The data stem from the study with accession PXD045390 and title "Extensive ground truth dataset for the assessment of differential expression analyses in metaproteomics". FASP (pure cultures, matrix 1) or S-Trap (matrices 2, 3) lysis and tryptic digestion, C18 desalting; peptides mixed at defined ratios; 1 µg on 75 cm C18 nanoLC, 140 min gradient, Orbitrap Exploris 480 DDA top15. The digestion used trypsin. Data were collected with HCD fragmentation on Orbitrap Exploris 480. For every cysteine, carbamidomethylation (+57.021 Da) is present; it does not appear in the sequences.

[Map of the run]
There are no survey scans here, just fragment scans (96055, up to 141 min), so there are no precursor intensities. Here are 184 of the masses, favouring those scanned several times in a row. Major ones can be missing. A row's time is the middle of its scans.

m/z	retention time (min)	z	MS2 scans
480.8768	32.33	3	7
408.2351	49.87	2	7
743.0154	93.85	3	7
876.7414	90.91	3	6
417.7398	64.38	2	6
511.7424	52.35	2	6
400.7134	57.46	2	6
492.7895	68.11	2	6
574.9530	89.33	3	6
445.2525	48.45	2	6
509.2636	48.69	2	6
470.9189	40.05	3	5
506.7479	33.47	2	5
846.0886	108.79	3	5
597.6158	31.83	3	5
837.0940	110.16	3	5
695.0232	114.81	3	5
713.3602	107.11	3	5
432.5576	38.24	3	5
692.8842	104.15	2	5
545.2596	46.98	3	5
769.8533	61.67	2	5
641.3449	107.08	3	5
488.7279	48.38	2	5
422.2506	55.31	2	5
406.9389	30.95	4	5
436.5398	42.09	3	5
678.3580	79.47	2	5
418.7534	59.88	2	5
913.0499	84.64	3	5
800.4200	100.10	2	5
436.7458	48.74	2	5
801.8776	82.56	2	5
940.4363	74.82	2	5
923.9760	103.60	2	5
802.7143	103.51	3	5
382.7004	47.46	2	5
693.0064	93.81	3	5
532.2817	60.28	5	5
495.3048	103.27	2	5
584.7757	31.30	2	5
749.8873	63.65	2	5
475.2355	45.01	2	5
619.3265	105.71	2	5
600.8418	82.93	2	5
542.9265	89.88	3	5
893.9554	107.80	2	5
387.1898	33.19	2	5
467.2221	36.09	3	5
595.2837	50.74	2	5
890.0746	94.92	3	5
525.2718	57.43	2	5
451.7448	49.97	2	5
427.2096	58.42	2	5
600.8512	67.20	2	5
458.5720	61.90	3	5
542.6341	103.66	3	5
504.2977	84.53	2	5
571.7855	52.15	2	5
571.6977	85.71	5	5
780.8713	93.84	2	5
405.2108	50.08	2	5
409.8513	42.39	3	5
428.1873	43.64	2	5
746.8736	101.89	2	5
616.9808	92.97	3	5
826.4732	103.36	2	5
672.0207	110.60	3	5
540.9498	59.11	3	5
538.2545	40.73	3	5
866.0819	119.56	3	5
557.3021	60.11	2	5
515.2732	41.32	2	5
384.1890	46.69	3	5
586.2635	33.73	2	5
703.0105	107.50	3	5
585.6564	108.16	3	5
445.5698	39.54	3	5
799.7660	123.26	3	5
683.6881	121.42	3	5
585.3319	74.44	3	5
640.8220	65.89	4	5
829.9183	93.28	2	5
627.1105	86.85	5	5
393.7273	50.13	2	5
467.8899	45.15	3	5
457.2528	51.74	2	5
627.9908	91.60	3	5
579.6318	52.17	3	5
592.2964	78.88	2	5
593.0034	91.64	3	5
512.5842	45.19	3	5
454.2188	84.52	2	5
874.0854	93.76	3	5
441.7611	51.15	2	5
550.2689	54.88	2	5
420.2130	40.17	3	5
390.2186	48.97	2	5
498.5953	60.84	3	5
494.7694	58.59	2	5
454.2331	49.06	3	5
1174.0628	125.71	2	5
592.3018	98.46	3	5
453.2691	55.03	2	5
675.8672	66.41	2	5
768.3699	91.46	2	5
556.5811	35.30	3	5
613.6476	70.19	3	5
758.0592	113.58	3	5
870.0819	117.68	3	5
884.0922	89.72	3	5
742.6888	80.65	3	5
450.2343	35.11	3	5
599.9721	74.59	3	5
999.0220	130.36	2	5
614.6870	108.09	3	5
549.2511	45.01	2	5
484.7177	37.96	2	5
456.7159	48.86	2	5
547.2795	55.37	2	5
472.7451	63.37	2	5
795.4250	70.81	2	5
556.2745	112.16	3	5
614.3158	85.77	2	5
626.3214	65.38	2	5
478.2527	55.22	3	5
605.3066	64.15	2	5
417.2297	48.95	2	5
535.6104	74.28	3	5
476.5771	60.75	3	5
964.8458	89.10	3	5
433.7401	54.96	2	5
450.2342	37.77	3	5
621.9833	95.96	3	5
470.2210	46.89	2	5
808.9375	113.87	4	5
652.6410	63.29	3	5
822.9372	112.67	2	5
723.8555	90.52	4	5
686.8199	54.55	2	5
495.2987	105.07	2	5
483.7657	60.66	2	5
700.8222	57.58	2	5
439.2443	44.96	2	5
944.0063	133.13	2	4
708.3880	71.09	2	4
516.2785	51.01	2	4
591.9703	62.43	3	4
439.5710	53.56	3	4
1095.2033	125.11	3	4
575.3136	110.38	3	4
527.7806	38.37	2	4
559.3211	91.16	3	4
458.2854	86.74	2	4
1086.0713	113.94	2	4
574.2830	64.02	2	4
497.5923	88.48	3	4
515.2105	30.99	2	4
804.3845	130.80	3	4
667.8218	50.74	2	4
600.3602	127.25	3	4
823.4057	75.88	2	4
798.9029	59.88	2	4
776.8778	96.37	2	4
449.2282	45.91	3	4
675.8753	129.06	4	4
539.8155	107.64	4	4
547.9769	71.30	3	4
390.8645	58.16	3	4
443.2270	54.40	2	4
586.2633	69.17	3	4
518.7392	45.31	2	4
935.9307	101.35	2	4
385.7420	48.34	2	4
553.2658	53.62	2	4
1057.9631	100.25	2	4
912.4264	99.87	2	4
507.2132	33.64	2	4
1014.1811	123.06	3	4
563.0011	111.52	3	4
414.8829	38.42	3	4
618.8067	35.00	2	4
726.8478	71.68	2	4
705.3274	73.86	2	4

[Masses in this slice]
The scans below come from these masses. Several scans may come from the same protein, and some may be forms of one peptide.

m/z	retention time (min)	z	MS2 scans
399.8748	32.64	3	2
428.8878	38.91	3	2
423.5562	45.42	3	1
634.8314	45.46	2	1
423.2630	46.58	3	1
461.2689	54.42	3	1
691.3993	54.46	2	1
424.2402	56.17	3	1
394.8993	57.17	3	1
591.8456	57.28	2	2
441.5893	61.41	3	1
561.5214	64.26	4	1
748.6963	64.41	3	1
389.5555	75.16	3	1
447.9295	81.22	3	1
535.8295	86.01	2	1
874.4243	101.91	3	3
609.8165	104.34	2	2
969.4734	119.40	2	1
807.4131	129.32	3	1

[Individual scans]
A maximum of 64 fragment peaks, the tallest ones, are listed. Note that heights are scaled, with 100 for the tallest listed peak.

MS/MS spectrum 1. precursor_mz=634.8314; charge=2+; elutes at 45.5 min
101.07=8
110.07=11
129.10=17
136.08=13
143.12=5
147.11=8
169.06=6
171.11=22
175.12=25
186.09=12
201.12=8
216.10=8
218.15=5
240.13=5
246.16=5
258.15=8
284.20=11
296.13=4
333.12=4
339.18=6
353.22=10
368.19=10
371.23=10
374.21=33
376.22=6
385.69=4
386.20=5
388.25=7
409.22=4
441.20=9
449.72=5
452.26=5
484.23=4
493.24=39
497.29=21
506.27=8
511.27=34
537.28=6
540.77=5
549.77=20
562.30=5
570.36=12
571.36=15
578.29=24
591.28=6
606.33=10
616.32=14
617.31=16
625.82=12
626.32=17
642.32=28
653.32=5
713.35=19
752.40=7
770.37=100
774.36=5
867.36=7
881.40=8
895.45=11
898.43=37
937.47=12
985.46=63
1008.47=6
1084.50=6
Ions assigned: {"immonium Q": 101.07, "immonium H": 110.07, "a2": 143.12, "b2": 171.11, "y1": 175.12, "internal-QG": 186.09, "internal-LS": 201.12, "internal-SQ": 216.10, "internal-GLS-H2O": 240.13, "y2": 246.16, "internal-GLS": 258.15, "b3": 284.20, "b4-H2O": 353.22, "b4": 371.23, "y4": 374.21, "y8++": 385.69, "internal-GLSQ": 386.20, "y9-NH3++": 441.20, "y9++": 449.72, "y10-H2O++": 484.23, "y10++": 493.24, "y5": 511.27, "y11-H2O++": 540.77, "y11++": 549.77, "y12++": 578.29, "precursor-H2O++": 625.82, "precursor-NH3++": 626.32, "y6": 642.32, "y7": 713.35, "y8": 770.37, "y9-NH3": 881.40, "b9": 895.45, "y9": 898.43, "y10": 985.46}
Peptide matches: {"LGLSQGAMHGAAR": "very high, 99%"}

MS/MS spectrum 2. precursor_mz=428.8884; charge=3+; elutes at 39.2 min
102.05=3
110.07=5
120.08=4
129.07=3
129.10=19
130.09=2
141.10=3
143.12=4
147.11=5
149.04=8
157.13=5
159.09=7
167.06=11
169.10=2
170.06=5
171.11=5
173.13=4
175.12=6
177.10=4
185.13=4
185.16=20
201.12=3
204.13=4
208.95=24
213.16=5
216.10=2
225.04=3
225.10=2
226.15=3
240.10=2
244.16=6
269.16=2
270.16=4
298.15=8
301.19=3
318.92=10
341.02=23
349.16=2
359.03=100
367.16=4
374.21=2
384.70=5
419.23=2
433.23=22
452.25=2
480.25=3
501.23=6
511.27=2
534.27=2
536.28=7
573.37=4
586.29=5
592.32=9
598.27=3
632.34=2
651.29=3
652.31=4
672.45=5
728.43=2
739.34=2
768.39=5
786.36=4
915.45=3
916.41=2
Relative to scan 1, the neutral mass is about 16.00 Da heavier. The peaks in common include scan 1's b2, y1, y4 and y5. Shifted by that mass, divided by the ion's charge: scan 1's y8 to 786.36, y10++ to 501.23, y12++ to 586.29.
Ions assigned: {"immonium H": 110.07, "a2": 143.12, "b2": 171.11, "y1": 175.12, "y4": 374.21, "y10++": 501.23, "y5": 511.27, "y12++": 586.29, "y8": 786.36}
Peptide matches: {"LGLSQGAM[Oxidation]HGAAR": "high, 90%"}

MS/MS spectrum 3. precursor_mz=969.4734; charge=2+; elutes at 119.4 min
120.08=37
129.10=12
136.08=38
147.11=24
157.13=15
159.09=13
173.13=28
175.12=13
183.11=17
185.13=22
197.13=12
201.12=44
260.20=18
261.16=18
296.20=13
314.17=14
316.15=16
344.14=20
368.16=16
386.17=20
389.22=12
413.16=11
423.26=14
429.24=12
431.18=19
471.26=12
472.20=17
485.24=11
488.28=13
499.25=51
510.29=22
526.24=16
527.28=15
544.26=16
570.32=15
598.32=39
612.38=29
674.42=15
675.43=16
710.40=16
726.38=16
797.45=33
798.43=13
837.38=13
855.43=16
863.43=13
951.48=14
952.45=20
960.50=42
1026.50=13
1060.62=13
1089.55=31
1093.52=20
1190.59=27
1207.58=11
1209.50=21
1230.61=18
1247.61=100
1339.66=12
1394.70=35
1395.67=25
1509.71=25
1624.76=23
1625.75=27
Ions assigned: {"immonium F": 120.08, "y1-H2O": 129.10, "immonium Y": 136.08, "y1": 147.11, "a2": 173.13, "b2-H2O": 183.11, "b2": 201.12, "y2": 260.20, "b3-H2O": 296.20, "internal-SLD": 316.15, "internal-LDD": 344.14, "y3": 423.26, "b4": 429.24, "internal-SLDD": 431.18, "y4": 510.29, "b5-H2O": 526.24, "b5": 544.26, "y6": 710.40, "y7": 797.45, "y8": 960.50, "y9": 1089.55, "y10": 1190.59, "y11-NH3": 1230.61, "y11": 1247.61, "y12": 1394.70, "y13": 1509.71, "y14": 1624.76, "y14 M+1": 1625.75}
Peptide matches: {"ISLDDFGTEYSSLSYLK": "very high, 99%"}

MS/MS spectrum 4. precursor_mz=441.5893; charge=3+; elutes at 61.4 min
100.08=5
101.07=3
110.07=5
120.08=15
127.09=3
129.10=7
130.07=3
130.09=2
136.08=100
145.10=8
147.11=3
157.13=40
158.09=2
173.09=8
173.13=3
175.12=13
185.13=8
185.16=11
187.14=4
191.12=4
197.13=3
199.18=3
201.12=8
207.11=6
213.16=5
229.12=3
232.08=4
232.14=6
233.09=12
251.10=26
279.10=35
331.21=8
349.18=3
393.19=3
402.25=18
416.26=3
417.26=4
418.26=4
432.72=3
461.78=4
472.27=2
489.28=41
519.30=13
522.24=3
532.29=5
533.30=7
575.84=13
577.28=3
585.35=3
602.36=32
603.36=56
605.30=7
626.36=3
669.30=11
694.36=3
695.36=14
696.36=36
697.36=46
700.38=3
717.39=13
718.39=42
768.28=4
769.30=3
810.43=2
Ions assigned: {"immonium H": 110.07, "a2": 145.10, "y1-NH3": 158.09, "b2": 173.09, "y1": 175.12, "y7++": 461.78, "y8++": 519.30, "y9++": 575.84, "y10++": 626.36}
Peptide matches: {"ATLDVLLEHRR": "moderate, 75%"}
Probable co-eluting peptide: YDLSAVGR (2+), giving y2 232.14, b2 279.10, y3 331.21, y4 402.25, y5 489.28, y6 602.36, y7 717.39

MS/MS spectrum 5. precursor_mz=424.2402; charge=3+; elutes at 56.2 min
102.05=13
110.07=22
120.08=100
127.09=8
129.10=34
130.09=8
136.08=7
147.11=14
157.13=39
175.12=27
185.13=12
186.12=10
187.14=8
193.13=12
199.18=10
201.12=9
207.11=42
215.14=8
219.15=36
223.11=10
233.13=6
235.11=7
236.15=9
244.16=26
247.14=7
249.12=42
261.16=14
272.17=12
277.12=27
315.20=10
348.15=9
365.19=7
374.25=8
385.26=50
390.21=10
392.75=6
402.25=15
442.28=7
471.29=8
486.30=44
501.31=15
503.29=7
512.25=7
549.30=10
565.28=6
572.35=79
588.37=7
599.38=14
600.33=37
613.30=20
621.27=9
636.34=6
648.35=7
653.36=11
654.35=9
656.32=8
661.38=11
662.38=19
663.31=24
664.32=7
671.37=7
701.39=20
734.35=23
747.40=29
Ions assigned: no ion series assigned
Peptide matches: no confident match

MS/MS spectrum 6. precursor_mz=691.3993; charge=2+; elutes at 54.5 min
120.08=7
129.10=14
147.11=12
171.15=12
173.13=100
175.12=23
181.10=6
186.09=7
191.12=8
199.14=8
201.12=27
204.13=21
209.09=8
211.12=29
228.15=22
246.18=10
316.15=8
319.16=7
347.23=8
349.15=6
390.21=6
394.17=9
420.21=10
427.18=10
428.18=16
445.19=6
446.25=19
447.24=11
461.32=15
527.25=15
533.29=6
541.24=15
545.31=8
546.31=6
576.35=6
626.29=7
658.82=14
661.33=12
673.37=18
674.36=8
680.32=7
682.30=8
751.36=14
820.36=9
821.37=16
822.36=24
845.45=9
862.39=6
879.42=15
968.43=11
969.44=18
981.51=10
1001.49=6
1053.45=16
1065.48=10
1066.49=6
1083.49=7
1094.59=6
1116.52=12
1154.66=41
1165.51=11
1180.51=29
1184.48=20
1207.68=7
Ions assigned: {"y1": 175.12, "b2-NH3": 211.12, "b2": 228.15, "y8": 845.45, "b10": 981.51, "b11": 1094.59, "y11": 1154.66, "b12": 1207.68}
Peptide matches: {"ARPVLGSNGEIIR": "high, 90%"}
Probable co-eluting peptide: SIDGEQAM[Oxidation]LTDGK (2+), giving y1 147.11, b2 201.12, y2 204.13, b3 316.15, y3 319.16, y4 420.21, y5 533.29, y7 751.36

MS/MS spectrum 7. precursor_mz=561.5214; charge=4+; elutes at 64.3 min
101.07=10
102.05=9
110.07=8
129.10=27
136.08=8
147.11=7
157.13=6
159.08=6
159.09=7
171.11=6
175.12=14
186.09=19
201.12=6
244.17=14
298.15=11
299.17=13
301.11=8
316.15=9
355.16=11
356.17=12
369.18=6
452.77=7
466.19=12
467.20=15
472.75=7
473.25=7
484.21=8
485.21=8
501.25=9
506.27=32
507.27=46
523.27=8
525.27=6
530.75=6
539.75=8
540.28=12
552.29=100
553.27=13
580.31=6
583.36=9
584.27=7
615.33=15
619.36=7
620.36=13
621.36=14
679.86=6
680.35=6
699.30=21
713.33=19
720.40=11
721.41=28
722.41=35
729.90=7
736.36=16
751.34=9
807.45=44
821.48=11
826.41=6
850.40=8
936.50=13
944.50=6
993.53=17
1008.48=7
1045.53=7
Ions assigned: {"immonium Q": 101.07, "immonium E": 102.05, "immonium H": 110.07, "immonium Y": 136.08, "y1": 175.12, "b3": 369.18, "y7++": 472.75, "y7++ M+1": 473.25, "y8++": 523.27, "b5": 584.27, "y10++": 615.33, "y11++": 679.86, "y11++ M+1": 680.35, "b6": 699.30, "y6": 807.45, "y7": 944.50, "y8": 1045.53}
Peptide matches: {"RPDSQDADEAITHYQVIER": "very high, 99%"}
Probable co-eluting peptide: QGDVTLPAYR (2+), giving b2 186.09, b3 301.11, y4 506.27, y5 619.36, y6 720.40

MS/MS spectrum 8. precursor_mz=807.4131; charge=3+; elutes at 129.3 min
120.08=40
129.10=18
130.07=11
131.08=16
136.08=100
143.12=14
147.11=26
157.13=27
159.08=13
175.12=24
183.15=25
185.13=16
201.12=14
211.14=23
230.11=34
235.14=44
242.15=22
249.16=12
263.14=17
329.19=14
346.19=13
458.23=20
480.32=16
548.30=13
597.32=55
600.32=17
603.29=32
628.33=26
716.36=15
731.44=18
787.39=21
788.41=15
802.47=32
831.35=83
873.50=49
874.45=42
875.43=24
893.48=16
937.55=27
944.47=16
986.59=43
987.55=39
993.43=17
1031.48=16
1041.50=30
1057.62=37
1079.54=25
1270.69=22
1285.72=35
Ions assigned: no ion series assigned
Peptide matches: unknown

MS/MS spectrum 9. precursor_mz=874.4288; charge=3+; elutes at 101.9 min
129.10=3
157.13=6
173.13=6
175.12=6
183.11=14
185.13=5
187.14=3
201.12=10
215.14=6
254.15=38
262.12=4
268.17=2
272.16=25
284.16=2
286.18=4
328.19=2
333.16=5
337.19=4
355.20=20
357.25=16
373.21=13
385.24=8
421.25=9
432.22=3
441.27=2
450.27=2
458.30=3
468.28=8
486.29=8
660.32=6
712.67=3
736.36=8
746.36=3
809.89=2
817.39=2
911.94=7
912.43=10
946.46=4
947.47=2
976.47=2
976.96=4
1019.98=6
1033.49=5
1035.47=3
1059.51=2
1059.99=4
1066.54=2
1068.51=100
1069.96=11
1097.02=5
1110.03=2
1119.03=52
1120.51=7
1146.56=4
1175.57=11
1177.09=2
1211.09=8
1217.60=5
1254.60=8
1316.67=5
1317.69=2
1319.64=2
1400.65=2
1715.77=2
Ions assigned: {"internal-AI-CO": 157.13, "a2": 173.13, "y1": 175.12, "b2-H2O": 183.11, "internal-AI": 185.13, "internal-IT-CO": 187.14, "b2": 201.12, "internal-IT": 215.14, "b3-H2O": 254.15, "internal-AIT-H2O": 268.17, "b3": 272.16, "internal-AIT": 286.18, "a4": 357.25, "internal-SAIT": 373.21, "b4": 385.24, "y3": 421.25, "a5": 458.30, "b5-H2O": 468.28, "b5": 486.29, "y11++": 660.32, "y6": 736.36, "y14++": 809.89, "y16++": 911.94, "y16++ M+1": 912.43, "y17++": 976.47, "y18++": 1019.98, "y9": 1035.47, "y19-NH3++": 1059.99, "y19++": 1068.51, "y20-H2O++": 1110.03, "y20++": 1119.03, "y21++": 1175.57, "y22++": 1211.09, "y23++": 1254.60, "y11": 1319.64}
Peptide matches: {"ISAITPSEGFALDRQPSDEADVFR": "very high, 99%"}

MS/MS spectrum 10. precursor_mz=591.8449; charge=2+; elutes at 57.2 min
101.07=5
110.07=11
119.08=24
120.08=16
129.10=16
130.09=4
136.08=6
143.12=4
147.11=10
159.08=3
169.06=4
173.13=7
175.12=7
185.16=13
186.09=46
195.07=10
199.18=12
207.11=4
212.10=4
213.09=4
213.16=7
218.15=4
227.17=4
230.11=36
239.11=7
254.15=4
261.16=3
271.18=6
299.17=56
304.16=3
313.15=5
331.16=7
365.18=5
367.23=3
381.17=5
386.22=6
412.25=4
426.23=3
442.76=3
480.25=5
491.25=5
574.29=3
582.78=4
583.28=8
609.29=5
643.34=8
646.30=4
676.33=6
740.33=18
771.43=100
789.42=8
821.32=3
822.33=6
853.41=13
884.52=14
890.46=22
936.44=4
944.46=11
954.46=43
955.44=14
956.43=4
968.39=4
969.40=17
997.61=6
Ions assigned: {"y1-H2O": 129.10, "y1-NH3": 130.09, "y1": 147.11, "b2-NH3": 169.06, "b2": 186.09, "a3": 271.18, "b3": 299.17, "y6++": 386.22, "b4": 412.25, "y7++": 442.76, "y6": 771.43, "y7": 884.52, "y8": 997.61}
Peptide matches: {"ANLLPEEIRK": "high, 85%", "ANILPEEIRK": "very low, 5%"}
Probable co-eluting peptide: TQTLMEVSM[Oxidation]K (2+), giving b2 230.11, b3 331.16, y4 480.25, y5 609.29, y6 740.33, y7 853.41, y8 954.46

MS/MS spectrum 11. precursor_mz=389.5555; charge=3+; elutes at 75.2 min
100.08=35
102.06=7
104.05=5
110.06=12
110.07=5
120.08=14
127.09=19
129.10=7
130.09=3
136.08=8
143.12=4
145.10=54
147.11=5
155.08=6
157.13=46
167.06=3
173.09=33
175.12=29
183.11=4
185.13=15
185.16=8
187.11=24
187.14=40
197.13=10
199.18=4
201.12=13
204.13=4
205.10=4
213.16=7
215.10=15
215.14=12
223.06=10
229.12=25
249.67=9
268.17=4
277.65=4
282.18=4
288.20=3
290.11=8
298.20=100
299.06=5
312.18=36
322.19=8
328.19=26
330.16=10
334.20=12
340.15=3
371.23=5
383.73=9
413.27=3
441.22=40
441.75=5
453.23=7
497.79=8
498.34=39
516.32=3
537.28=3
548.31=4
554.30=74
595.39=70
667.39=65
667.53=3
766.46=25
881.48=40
Ions assigned: {"immonium E": 102.06, "immonium H": 110.07, "a2": 145.10, "b2-H2O": 155.08, "b2": 173.09, "y1": 175.12, "internal-VL-CO": 185.16, "internal-DV-CO": 187.11, "internal-TL-CO": 187.14, "internal-TL-H2O": 197.13, "internal-LD-CO": 201.12, "internal-VL": 213.16, "internal-DV": 215.10, "internal-TL": 215.14, "internal-LD": 229.12, "b3-H2O": 268.17, "y4++": 277.65, "y2": 312.18, "internal-LDV": 328.19, "internal-TLD": 330.16, "y5++": 334.20, "y6++": 383.73, "y3": 441.22, "y8++": 497.79, "y4-NH3": 537.28, "y9++": 548.31, "y4": 554.30, "y5": 667.39, "y6": 766.46, "y7": 881.48}
Peptide matches: {"ATLDVLLEHR": "very high, 99%"}

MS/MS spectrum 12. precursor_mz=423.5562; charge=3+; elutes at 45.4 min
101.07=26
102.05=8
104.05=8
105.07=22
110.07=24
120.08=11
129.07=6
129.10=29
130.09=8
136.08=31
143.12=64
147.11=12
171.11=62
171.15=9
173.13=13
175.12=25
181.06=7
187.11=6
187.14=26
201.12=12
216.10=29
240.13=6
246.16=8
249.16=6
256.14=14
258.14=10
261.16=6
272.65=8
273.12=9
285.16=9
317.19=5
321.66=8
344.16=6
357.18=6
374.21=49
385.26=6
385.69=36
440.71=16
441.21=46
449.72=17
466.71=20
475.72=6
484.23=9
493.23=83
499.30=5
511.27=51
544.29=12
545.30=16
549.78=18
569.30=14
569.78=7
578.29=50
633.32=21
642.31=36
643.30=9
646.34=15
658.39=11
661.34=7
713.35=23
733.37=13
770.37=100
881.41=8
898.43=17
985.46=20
The same neutral mass as scan 1, in a different charge state and at about the same time. Shared peaks include scan 1's y8, y8++, y9, y9++, y10, y10++, y11++ and y12++.
Ions assigned: {"immonium Q": 101.07, "immonium M": 104.05, "immonium H": 110.07, "internal-GA": 129.07, "a2": 143.12, "b2": 171.11, "internal-LS-CO": 173.13, "y1": 175.12, "internal-LS": 201.12, "internal-SQ": 216.10, "internal-GLS-H2O": 240.13, "y2": 246.16, "y5++": 256.14, "internal-GLS": 258.14, "internal-SQG": 273.12, "y3": 317.19, "y6++": 321.66, "internal-SQGA": 344.16, "y7++": 357.18, "y4": 374.21, "y8++": 385.69, "y9-NH3++": 441.21, "y9++": 449.72, "y10-H2O++": 484.23, "y10++": 493.23, "y5": 511.27, "y11++": 549.78, "y12++": 578.29, "y6": 642.31, "y7": 713.35, "y8": 770.37, "y9-NH3": 881.41, "y9": 898.43, "y10": 985.46}
Peptide matches: {"LGLSQGAMHGAAR": "very high, 99%"}

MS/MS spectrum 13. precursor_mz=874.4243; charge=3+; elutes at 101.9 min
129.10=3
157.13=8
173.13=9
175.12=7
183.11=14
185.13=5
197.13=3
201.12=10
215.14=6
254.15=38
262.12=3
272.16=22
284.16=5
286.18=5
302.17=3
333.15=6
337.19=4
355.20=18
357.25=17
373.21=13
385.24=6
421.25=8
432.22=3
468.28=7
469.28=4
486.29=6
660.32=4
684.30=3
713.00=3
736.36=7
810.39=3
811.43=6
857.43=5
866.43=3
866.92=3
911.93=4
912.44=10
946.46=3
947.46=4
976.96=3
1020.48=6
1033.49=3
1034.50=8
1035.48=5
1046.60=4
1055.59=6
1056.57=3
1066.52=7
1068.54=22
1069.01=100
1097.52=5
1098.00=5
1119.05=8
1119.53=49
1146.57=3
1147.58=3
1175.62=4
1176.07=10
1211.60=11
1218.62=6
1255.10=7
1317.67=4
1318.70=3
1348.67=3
The same precursor as scan 9 and at about the same time. Recurring here: that scan's b4, b5, y1, y3, y6, y9, y11++ and y16++.
Ions assigned: {"a2": 173.13, "y1": 175.12, "b2-H2O": 183.11, "b2": 201.12, "b3-H2O": 254.15, "b3": 272.16, "internal-AIT": 286.18, "a4": 357.25, "internal-SAIT": 373.21, "b4": 385.24, "y3": 421.25, "b5-H2O": 468.28, "b5": 486.29, "y11++": 660.32, "y6": 736.36, "y16++": 911.93, "b20-H2O++": 1034.50, "y9": 1035.48}
Peptide matches: {"ISAITPSEGFALDRQPSDEADVFR": "high, 90%"}

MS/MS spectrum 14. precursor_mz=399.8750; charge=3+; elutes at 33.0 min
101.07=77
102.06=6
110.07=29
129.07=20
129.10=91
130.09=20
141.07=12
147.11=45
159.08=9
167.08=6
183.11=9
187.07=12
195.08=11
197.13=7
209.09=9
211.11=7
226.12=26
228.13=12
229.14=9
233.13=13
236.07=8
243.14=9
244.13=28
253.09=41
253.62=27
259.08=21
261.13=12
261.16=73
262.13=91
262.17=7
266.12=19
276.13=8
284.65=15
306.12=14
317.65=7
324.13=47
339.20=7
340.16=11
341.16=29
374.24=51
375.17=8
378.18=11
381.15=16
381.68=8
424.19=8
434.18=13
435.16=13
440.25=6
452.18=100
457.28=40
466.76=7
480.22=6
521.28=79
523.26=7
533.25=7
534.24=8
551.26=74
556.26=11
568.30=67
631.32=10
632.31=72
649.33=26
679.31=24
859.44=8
Ions assigned: no ion series assigned
Peptide matches: unassigned

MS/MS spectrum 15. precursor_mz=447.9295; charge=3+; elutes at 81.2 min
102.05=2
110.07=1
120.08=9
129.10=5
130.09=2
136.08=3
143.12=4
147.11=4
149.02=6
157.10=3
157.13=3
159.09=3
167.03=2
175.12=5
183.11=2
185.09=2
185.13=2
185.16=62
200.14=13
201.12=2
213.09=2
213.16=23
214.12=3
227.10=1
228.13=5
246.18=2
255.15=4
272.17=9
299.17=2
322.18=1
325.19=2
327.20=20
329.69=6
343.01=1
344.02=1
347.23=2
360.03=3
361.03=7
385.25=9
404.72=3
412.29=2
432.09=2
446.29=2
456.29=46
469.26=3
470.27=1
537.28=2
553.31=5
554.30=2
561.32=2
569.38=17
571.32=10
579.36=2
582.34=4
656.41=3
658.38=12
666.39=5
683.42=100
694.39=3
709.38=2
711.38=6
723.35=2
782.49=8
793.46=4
Ions assigned: {"y1-H2O": 129.10, "y1-NH3": 130.09, "y1": 147.11, "y6++": 329.69, "y3": 347.23, "y4": 446.29, "b4": 470.27, "b5-H2O": 553.31, "y5": 561.32, "b5": 571.32, "y6": 658.38, "b6-H2O": 666.39}
Peptide matches: {"DRVVTIPDVSIK": "high, 90%"}
Probable co-eluting peptide: LVNIALPR (2+), giving y1 175.12, b2 213.16, y2 272.17, b3 327.20, y3 385.25, y4 456.29, y5 569.38, y6 683.42, y7 782.49

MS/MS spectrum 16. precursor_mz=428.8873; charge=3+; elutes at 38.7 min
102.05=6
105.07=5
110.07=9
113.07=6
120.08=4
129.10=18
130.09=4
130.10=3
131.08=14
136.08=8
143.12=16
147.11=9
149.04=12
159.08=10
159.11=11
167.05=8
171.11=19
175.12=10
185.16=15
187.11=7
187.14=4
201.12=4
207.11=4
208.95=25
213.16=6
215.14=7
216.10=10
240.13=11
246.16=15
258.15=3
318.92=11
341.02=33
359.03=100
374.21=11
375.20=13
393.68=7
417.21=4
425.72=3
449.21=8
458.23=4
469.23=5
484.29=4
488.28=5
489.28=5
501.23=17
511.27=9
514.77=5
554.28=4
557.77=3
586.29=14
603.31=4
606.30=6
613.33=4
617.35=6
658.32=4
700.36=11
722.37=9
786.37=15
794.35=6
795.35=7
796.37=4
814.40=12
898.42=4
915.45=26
The same precursor as scan 2. The peaks in common include that scan's b2, y1, y4, y5, y8, y10++ and y12++.
Ions assigned: {"immonium H": 110.07, "a2": 143.12, "b2": 171.11, "y1": 175.12, "y2": 246.16, "y4": 374.21, "y8++": 393.68, "y9-NH3++": 449.21, "y10-CH4SO++": 469.23, "y10++": 501.23, "y5": 511.27, "y12-CH4SO++": 554.28, "y11++": 557.77, "y12++": 586.29, "y8-CH4SO": 722.37, "y8": 786.37}
Peptide matches: {"LGLSQGAM[Oxidation]HGAAR": "very high, 99%"}
Probable co-eluting peptide: ASVITNSETHVK (3+), giving y1 147.11, b2 159.08, b3 258.15, y4 484.29, y6 700.36, y7 814.40, y8 915.45

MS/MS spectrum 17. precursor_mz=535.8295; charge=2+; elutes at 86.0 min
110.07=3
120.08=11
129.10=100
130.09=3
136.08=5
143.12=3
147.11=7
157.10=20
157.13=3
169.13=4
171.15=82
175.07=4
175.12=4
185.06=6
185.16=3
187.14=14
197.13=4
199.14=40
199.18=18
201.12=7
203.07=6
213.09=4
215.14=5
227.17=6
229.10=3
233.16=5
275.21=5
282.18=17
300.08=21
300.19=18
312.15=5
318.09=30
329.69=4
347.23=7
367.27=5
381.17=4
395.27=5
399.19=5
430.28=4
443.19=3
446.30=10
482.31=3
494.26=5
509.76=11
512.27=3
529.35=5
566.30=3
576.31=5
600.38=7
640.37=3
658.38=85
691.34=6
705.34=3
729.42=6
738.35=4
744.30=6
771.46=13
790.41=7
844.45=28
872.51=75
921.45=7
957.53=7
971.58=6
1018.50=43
Compared with scan 15, the neutral mass is about 271.12 Da lighter. Recurring here: scan 15's y1, y3, y4, y6 and y6++. Shifted by that mass: scan 15's b4 to 199.14 (b2 here), b5 to 300.19 (b3 here).
Ions assigned: {"y1-H2O": 129.10, "y1-NH3": 130.09, "y1": 147.11, "a2": 171.15, "internal-TI-CO": 187.14, "internal-TI-H2O": 197.13, "b2": 199.14, "internal-VT": 201.12, "internal-PD": 213.09, "internal-TI": 215.14, "b3-H2O": 282.18, "b3": 300.19, "internal-PDV": 312.15, "y6++": 329.69, "y3": 347.23, "b4-H2O": 395.27, "internal-PDVS": 399.19, "y4": 446.30, "internal-PDVSI": 512.27, "y6-H2O": 640.37, "y6": 658.38, "y7": 771.46, "y8": 872.51, "y9": 971.58}
Peptide matches: {"VVTIPDVSIK": "very high, 99%"}
Probable co-eluting peptide: ILDEAVAALR (2+), giving y1 175.12, b2 227.17, y4 430.28, y5 529.35, y6 600.38, y7 729.42, y8 844.45, y9 957.53

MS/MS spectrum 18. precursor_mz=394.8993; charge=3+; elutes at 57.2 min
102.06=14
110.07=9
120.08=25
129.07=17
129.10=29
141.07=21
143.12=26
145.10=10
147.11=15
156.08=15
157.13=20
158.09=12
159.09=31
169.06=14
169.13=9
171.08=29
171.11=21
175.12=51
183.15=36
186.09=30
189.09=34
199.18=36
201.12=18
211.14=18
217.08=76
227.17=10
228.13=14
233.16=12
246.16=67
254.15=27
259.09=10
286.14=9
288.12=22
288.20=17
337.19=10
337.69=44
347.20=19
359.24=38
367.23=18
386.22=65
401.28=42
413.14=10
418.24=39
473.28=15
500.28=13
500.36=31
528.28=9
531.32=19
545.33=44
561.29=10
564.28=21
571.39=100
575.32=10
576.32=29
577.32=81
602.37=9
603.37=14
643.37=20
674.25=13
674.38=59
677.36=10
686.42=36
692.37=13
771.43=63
The same neutral mass as scan 10, in a different charge state and at about the same time. Recurring here: that scan's b2, y1, y6 and y6++.
Ions assigned: {"immonium E": 102.06, "y1-H2O": 129.10, "y1": 147.11, "a2": 158.09, "b2-NH3": 169.06, "b2": 186.09, "y5++": 337.69, "y6++": 386.22, "y5": 674.38, "y6": 771.43}
Peptide matches: {"ANLLPEEIRK": "high, 85%", "ANILPEEIRK": "very low, 5%"}

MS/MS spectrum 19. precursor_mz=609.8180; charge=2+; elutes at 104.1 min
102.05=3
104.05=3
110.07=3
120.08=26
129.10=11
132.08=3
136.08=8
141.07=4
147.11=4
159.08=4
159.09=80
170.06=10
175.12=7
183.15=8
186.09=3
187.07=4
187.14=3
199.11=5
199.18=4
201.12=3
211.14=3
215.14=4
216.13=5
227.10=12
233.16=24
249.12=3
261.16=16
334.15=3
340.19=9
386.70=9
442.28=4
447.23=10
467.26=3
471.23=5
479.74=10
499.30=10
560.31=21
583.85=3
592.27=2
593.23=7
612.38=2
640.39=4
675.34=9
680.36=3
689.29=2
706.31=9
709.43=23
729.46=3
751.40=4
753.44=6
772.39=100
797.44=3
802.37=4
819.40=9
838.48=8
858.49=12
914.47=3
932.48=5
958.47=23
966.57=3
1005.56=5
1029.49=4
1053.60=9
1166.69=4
Ions assigned: {"immonium F": 120.08, "immonium W": 159.09, "y1": 175.12, "a2": 233.16, "b2": 261.16, "internal-FW": 334.15, "y7++": 386.70, "b3": 447.23, "y8-NH3++": 471.23, "y8++": 479.74, "y5": 560.31, "y6": 675.34, "b6": 772.39, "y8": 958.47}
Peptide matches: {"LFWPDLGSQR": "very high, 99%"}
Probable co-eluting peptide: NPDEHIILPEIISKEPLGPAVR (4+), giving y4 442.28, y5 499.30, b5 593.23, y6 612.38, b6 706.31, y7 709.43, b7 819.40, y8 838.48, b8 932.48, y9 966.57, y10 1053.60, y11 1166.69

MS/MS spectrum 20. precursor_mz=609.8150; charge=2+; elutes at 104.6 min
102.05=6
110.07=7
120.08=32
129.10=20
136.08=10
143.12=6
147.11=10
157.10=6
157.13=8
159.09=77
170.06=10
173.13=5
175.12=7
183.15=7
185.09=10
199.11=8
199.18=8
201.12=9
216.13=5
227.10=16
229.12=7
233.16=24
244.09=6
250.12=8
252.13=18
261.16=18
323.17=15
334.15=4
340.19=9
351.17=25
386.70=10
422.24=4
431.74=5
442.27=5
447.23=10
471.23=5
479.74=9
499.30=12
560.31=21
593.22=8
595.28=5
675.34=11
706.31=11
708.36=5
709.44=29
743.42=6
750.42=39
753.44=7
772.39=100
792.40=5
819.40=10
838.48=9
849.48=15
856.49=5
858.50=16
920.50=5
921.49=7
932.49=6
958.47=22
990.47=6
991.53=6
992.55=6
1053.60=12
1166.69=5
Same precursor as scan 19 and at about the same time. Shared peaks include that scan's b3, b6, y1, y5, y6, y7++, y8 and y8++.
Ions assigned: {"immonium F": 120.08, "immonium W": 159.09, "y1": 175.12, "internal-DL-CO": 201.12, "internal-DL": 229.12, "a2": 233.16, "b2": 261.16, "internal-FW": 334.15, "y7++": 386.70, "b3": 447.23, "y8-NH3++": 471.23, "y8++": 479.74, "y5": 560.31, "y6": 675.34, "b6": 772.39, "y8": 958.47}
Peptide matches: {"LFWPDLGSQR": "very high, 99%"}
Probable co-eluting peptide: NPDEHIILPEIISKEPLGPAVR (4+), giving y4 442.27, y5 499.30, b6 706.31, y7 709.44, b7 819.40, y8 838.48, y10 1053.60, y11 1166.69

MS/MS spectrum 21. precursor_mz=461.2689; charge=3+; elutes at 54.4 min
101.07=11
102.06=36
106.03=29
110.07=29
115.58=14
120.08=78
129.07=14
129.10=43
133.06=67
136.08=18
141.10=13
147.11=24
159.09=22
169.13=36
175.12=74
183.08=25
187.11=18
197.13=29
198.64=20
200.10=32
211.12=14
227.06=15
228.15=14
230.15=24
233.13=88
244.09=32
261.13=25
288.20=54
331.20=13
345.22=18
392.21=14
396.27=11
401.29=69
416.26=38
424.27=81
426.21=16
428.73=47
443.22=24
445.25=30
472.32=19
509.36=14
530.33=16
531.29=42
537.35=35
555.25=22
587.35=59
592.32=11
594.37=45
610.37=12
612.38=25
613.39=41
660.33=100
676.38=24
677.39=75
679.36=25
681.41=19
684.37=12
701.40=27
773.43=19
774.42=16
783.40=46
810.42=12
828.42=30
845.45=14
The same neutral mass as scan 6, at another charge and at about the same time. The peaks in common include scan 6's b2, y1 and y8.
Ions assigned: {"immonium E": 102.06, "y1": 175.12, "b2-NH3": 211.12, "b2": 228.15, "y2": 288.20, "a4": 396.27, "y3": 401.29, "b4": 424.27, "a5": 509.36, "y4": 530.33, "b5": 537.35, "y5": 587.35, "b6": 594.37, "b7": 681.41, "y6-NH3": 684.37, "y6": 701.40, "y8-NH3": 828.42, "y8": 845.45}
Peptide matches: {"ARPVLGSNGEIIR": "very high, 99%"}
Probable co-eluting peptide: M[Oxidation]LEDAGLR (2+), giving b2 261.13, y3 345.22, y4 416.26, y5 531.29, y6 660.33

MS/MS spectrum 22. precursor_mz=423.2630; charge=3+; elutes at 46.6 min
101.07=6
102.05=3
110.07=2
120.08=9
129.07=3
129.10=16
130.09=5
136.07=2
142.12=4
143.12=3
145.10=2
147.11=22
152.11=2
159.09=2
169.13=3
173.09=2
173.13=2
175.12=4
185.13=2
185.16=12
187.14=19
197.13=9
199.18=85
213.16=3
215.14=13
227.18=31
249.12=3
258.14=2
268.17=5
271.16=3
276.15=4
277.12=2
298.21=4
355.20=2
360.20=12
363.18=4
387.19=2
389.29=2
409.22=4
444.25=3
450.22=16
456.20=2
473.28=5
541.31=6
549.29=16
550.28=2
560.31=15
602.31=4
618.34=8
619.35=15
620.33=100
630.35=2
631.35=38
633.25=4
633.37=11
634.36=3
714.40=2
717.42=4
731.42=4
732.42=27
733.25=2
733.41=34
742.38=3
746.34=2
Ions assigned: no ion series assigned
Peptide matches: no confident match

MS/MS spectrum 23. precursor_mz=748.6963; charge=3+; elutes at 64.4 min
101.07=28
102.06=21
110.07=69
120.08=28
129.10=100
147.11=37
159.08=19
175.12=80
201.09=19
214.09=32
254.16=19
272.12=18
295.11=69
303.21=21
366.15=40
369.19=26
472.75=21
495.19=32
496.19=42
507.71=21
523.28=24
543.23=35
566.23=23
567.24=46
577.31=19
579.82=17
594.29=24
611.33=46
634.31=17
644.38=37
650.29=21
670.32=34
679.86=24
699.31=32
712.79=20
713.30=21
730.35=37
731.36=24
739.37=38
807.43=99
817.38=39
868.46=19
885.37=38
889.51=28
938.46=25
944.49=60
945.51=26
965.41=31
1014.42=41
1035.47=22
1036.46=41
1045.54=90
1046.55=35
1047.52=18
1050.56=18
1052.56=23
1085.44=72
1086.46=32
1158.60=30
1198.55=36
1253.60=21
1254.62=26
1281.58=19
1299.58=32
Ions assigned: {"immonium Q": 101.07, "immonium E": 102.06, "immonium H": 110.07, "y1": 175.12, "internal-EA": 201.09, "b2": 254.16, "b3": 369.19, "y7++": 472.75, "b9++": 507.71, "y8++": 523.28, "b10++": 543.23, "y9++": 579.82, "y5": 644.38, "b12++": 650.29, "y11++": 679.86, "b6": 699.31, "y6": 807.43, "b8": 885.37, "y7": 944.49, "b9": 1014.42, "y18-NH3++": 1035.47, "y8": 1045.54, "b10": 1085.44, "y9": 1158.60, "b11": 1198.55, "b12-H2O": 1281.58, "b12": 1299.58}
Peptide matches: {"RPDSQDADEAITHYQVIER at M+1": "very high, 99%"}

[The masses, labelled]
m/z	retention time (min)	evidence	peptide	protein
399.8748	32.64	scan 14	no label	-
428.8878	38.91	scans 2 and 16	LGLSQGAM[Oxidation]HGAAR	Transmembrane sensory box GGDEF/EAL domain protein (Q1MKE9)
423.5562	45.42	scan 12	LGLSQGAMHGAAR	Transmembrane sensory box GGDEF/EAL domain protein (Q1MKE9)
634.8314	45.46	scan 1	LGLSQGAMHGAAR	Transmembrane sensory box GGDEF/EAL domain protein (Q1MKE9)
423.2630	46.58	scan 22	no label	-
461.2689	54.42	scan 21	ARPVLGSNGEIIR	Transmembrane sensory box GGDEF/EAL domain protein (Q1MKE9)
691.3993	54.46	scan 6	ARPVLGSNGEIIR	Transmembrane sensory box GGDEF/EAL domain protein (Q1MKE9)
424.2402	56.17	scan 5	no label	-
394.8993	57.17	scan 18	ANLLPEEIRK	rluD
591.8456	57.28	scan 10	ANLLPEEIRK	rluD
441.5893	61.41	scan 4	ATLDVLLEHRR (uncertain)	Transmembrane sensory box GGDEF/EAL domain protein (Q1MKE9), if the peptide is right
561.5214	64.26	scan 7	RPDSQDADEAITHYQVIER	rluD
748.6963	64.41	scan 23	RPDSQDADEAITHYQVIER at M+1	rluD
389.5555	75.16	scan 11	ATLDVLLEHR	Transmembrane sensory box GGDEF/EAL domain protein (Q1MKE9)
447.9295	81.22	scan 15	DRVVTIPDVSIK	Transmembrane sensory box GGDEF/EAL domain protein (Q1MKE9)
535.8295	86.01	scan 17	VVTIPDVSIK	Transmembrane sensory box GGDEF/EAL domain protein (Q1MKE9)
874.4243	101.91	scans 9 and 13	ISAITPSEGFALDRQPSDEADVFR	Transmembrane sensory box GGDEF/EAL domain protein (Q1MKE9)
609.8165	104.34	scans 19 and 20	LFWPDLGSQR	Transmembrane sensory box GGDEF/EAL domain protein (Q1MKE9)
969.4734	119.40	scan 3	ISLDDFGTEYSSLSYLK	a variant or close relative of Transmembrane sensory box GGDEF/EAL domain protein (Q1MKE9)
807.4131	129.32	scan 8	no label	-

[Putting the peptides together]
- Scans 1, 2, 3, 6, 9, 11, 12, 13, 15, 16, 17, 19, 20 and 21: 8 peptides of Transmembrane sensory box GGDEF/EAL domain protein (RL1059, Q1MKE9, Rhizobium johnstonii) or of its close relatives. Scan 4 may belong here too.
- Scans 7, 10, 18 and 23: 2 peptides of Pseudouridine synthase (rluD, Q1MCS5, Rhizobium johnstonii). These scans cover residues 218-236 and 287-296 of its 341 residues.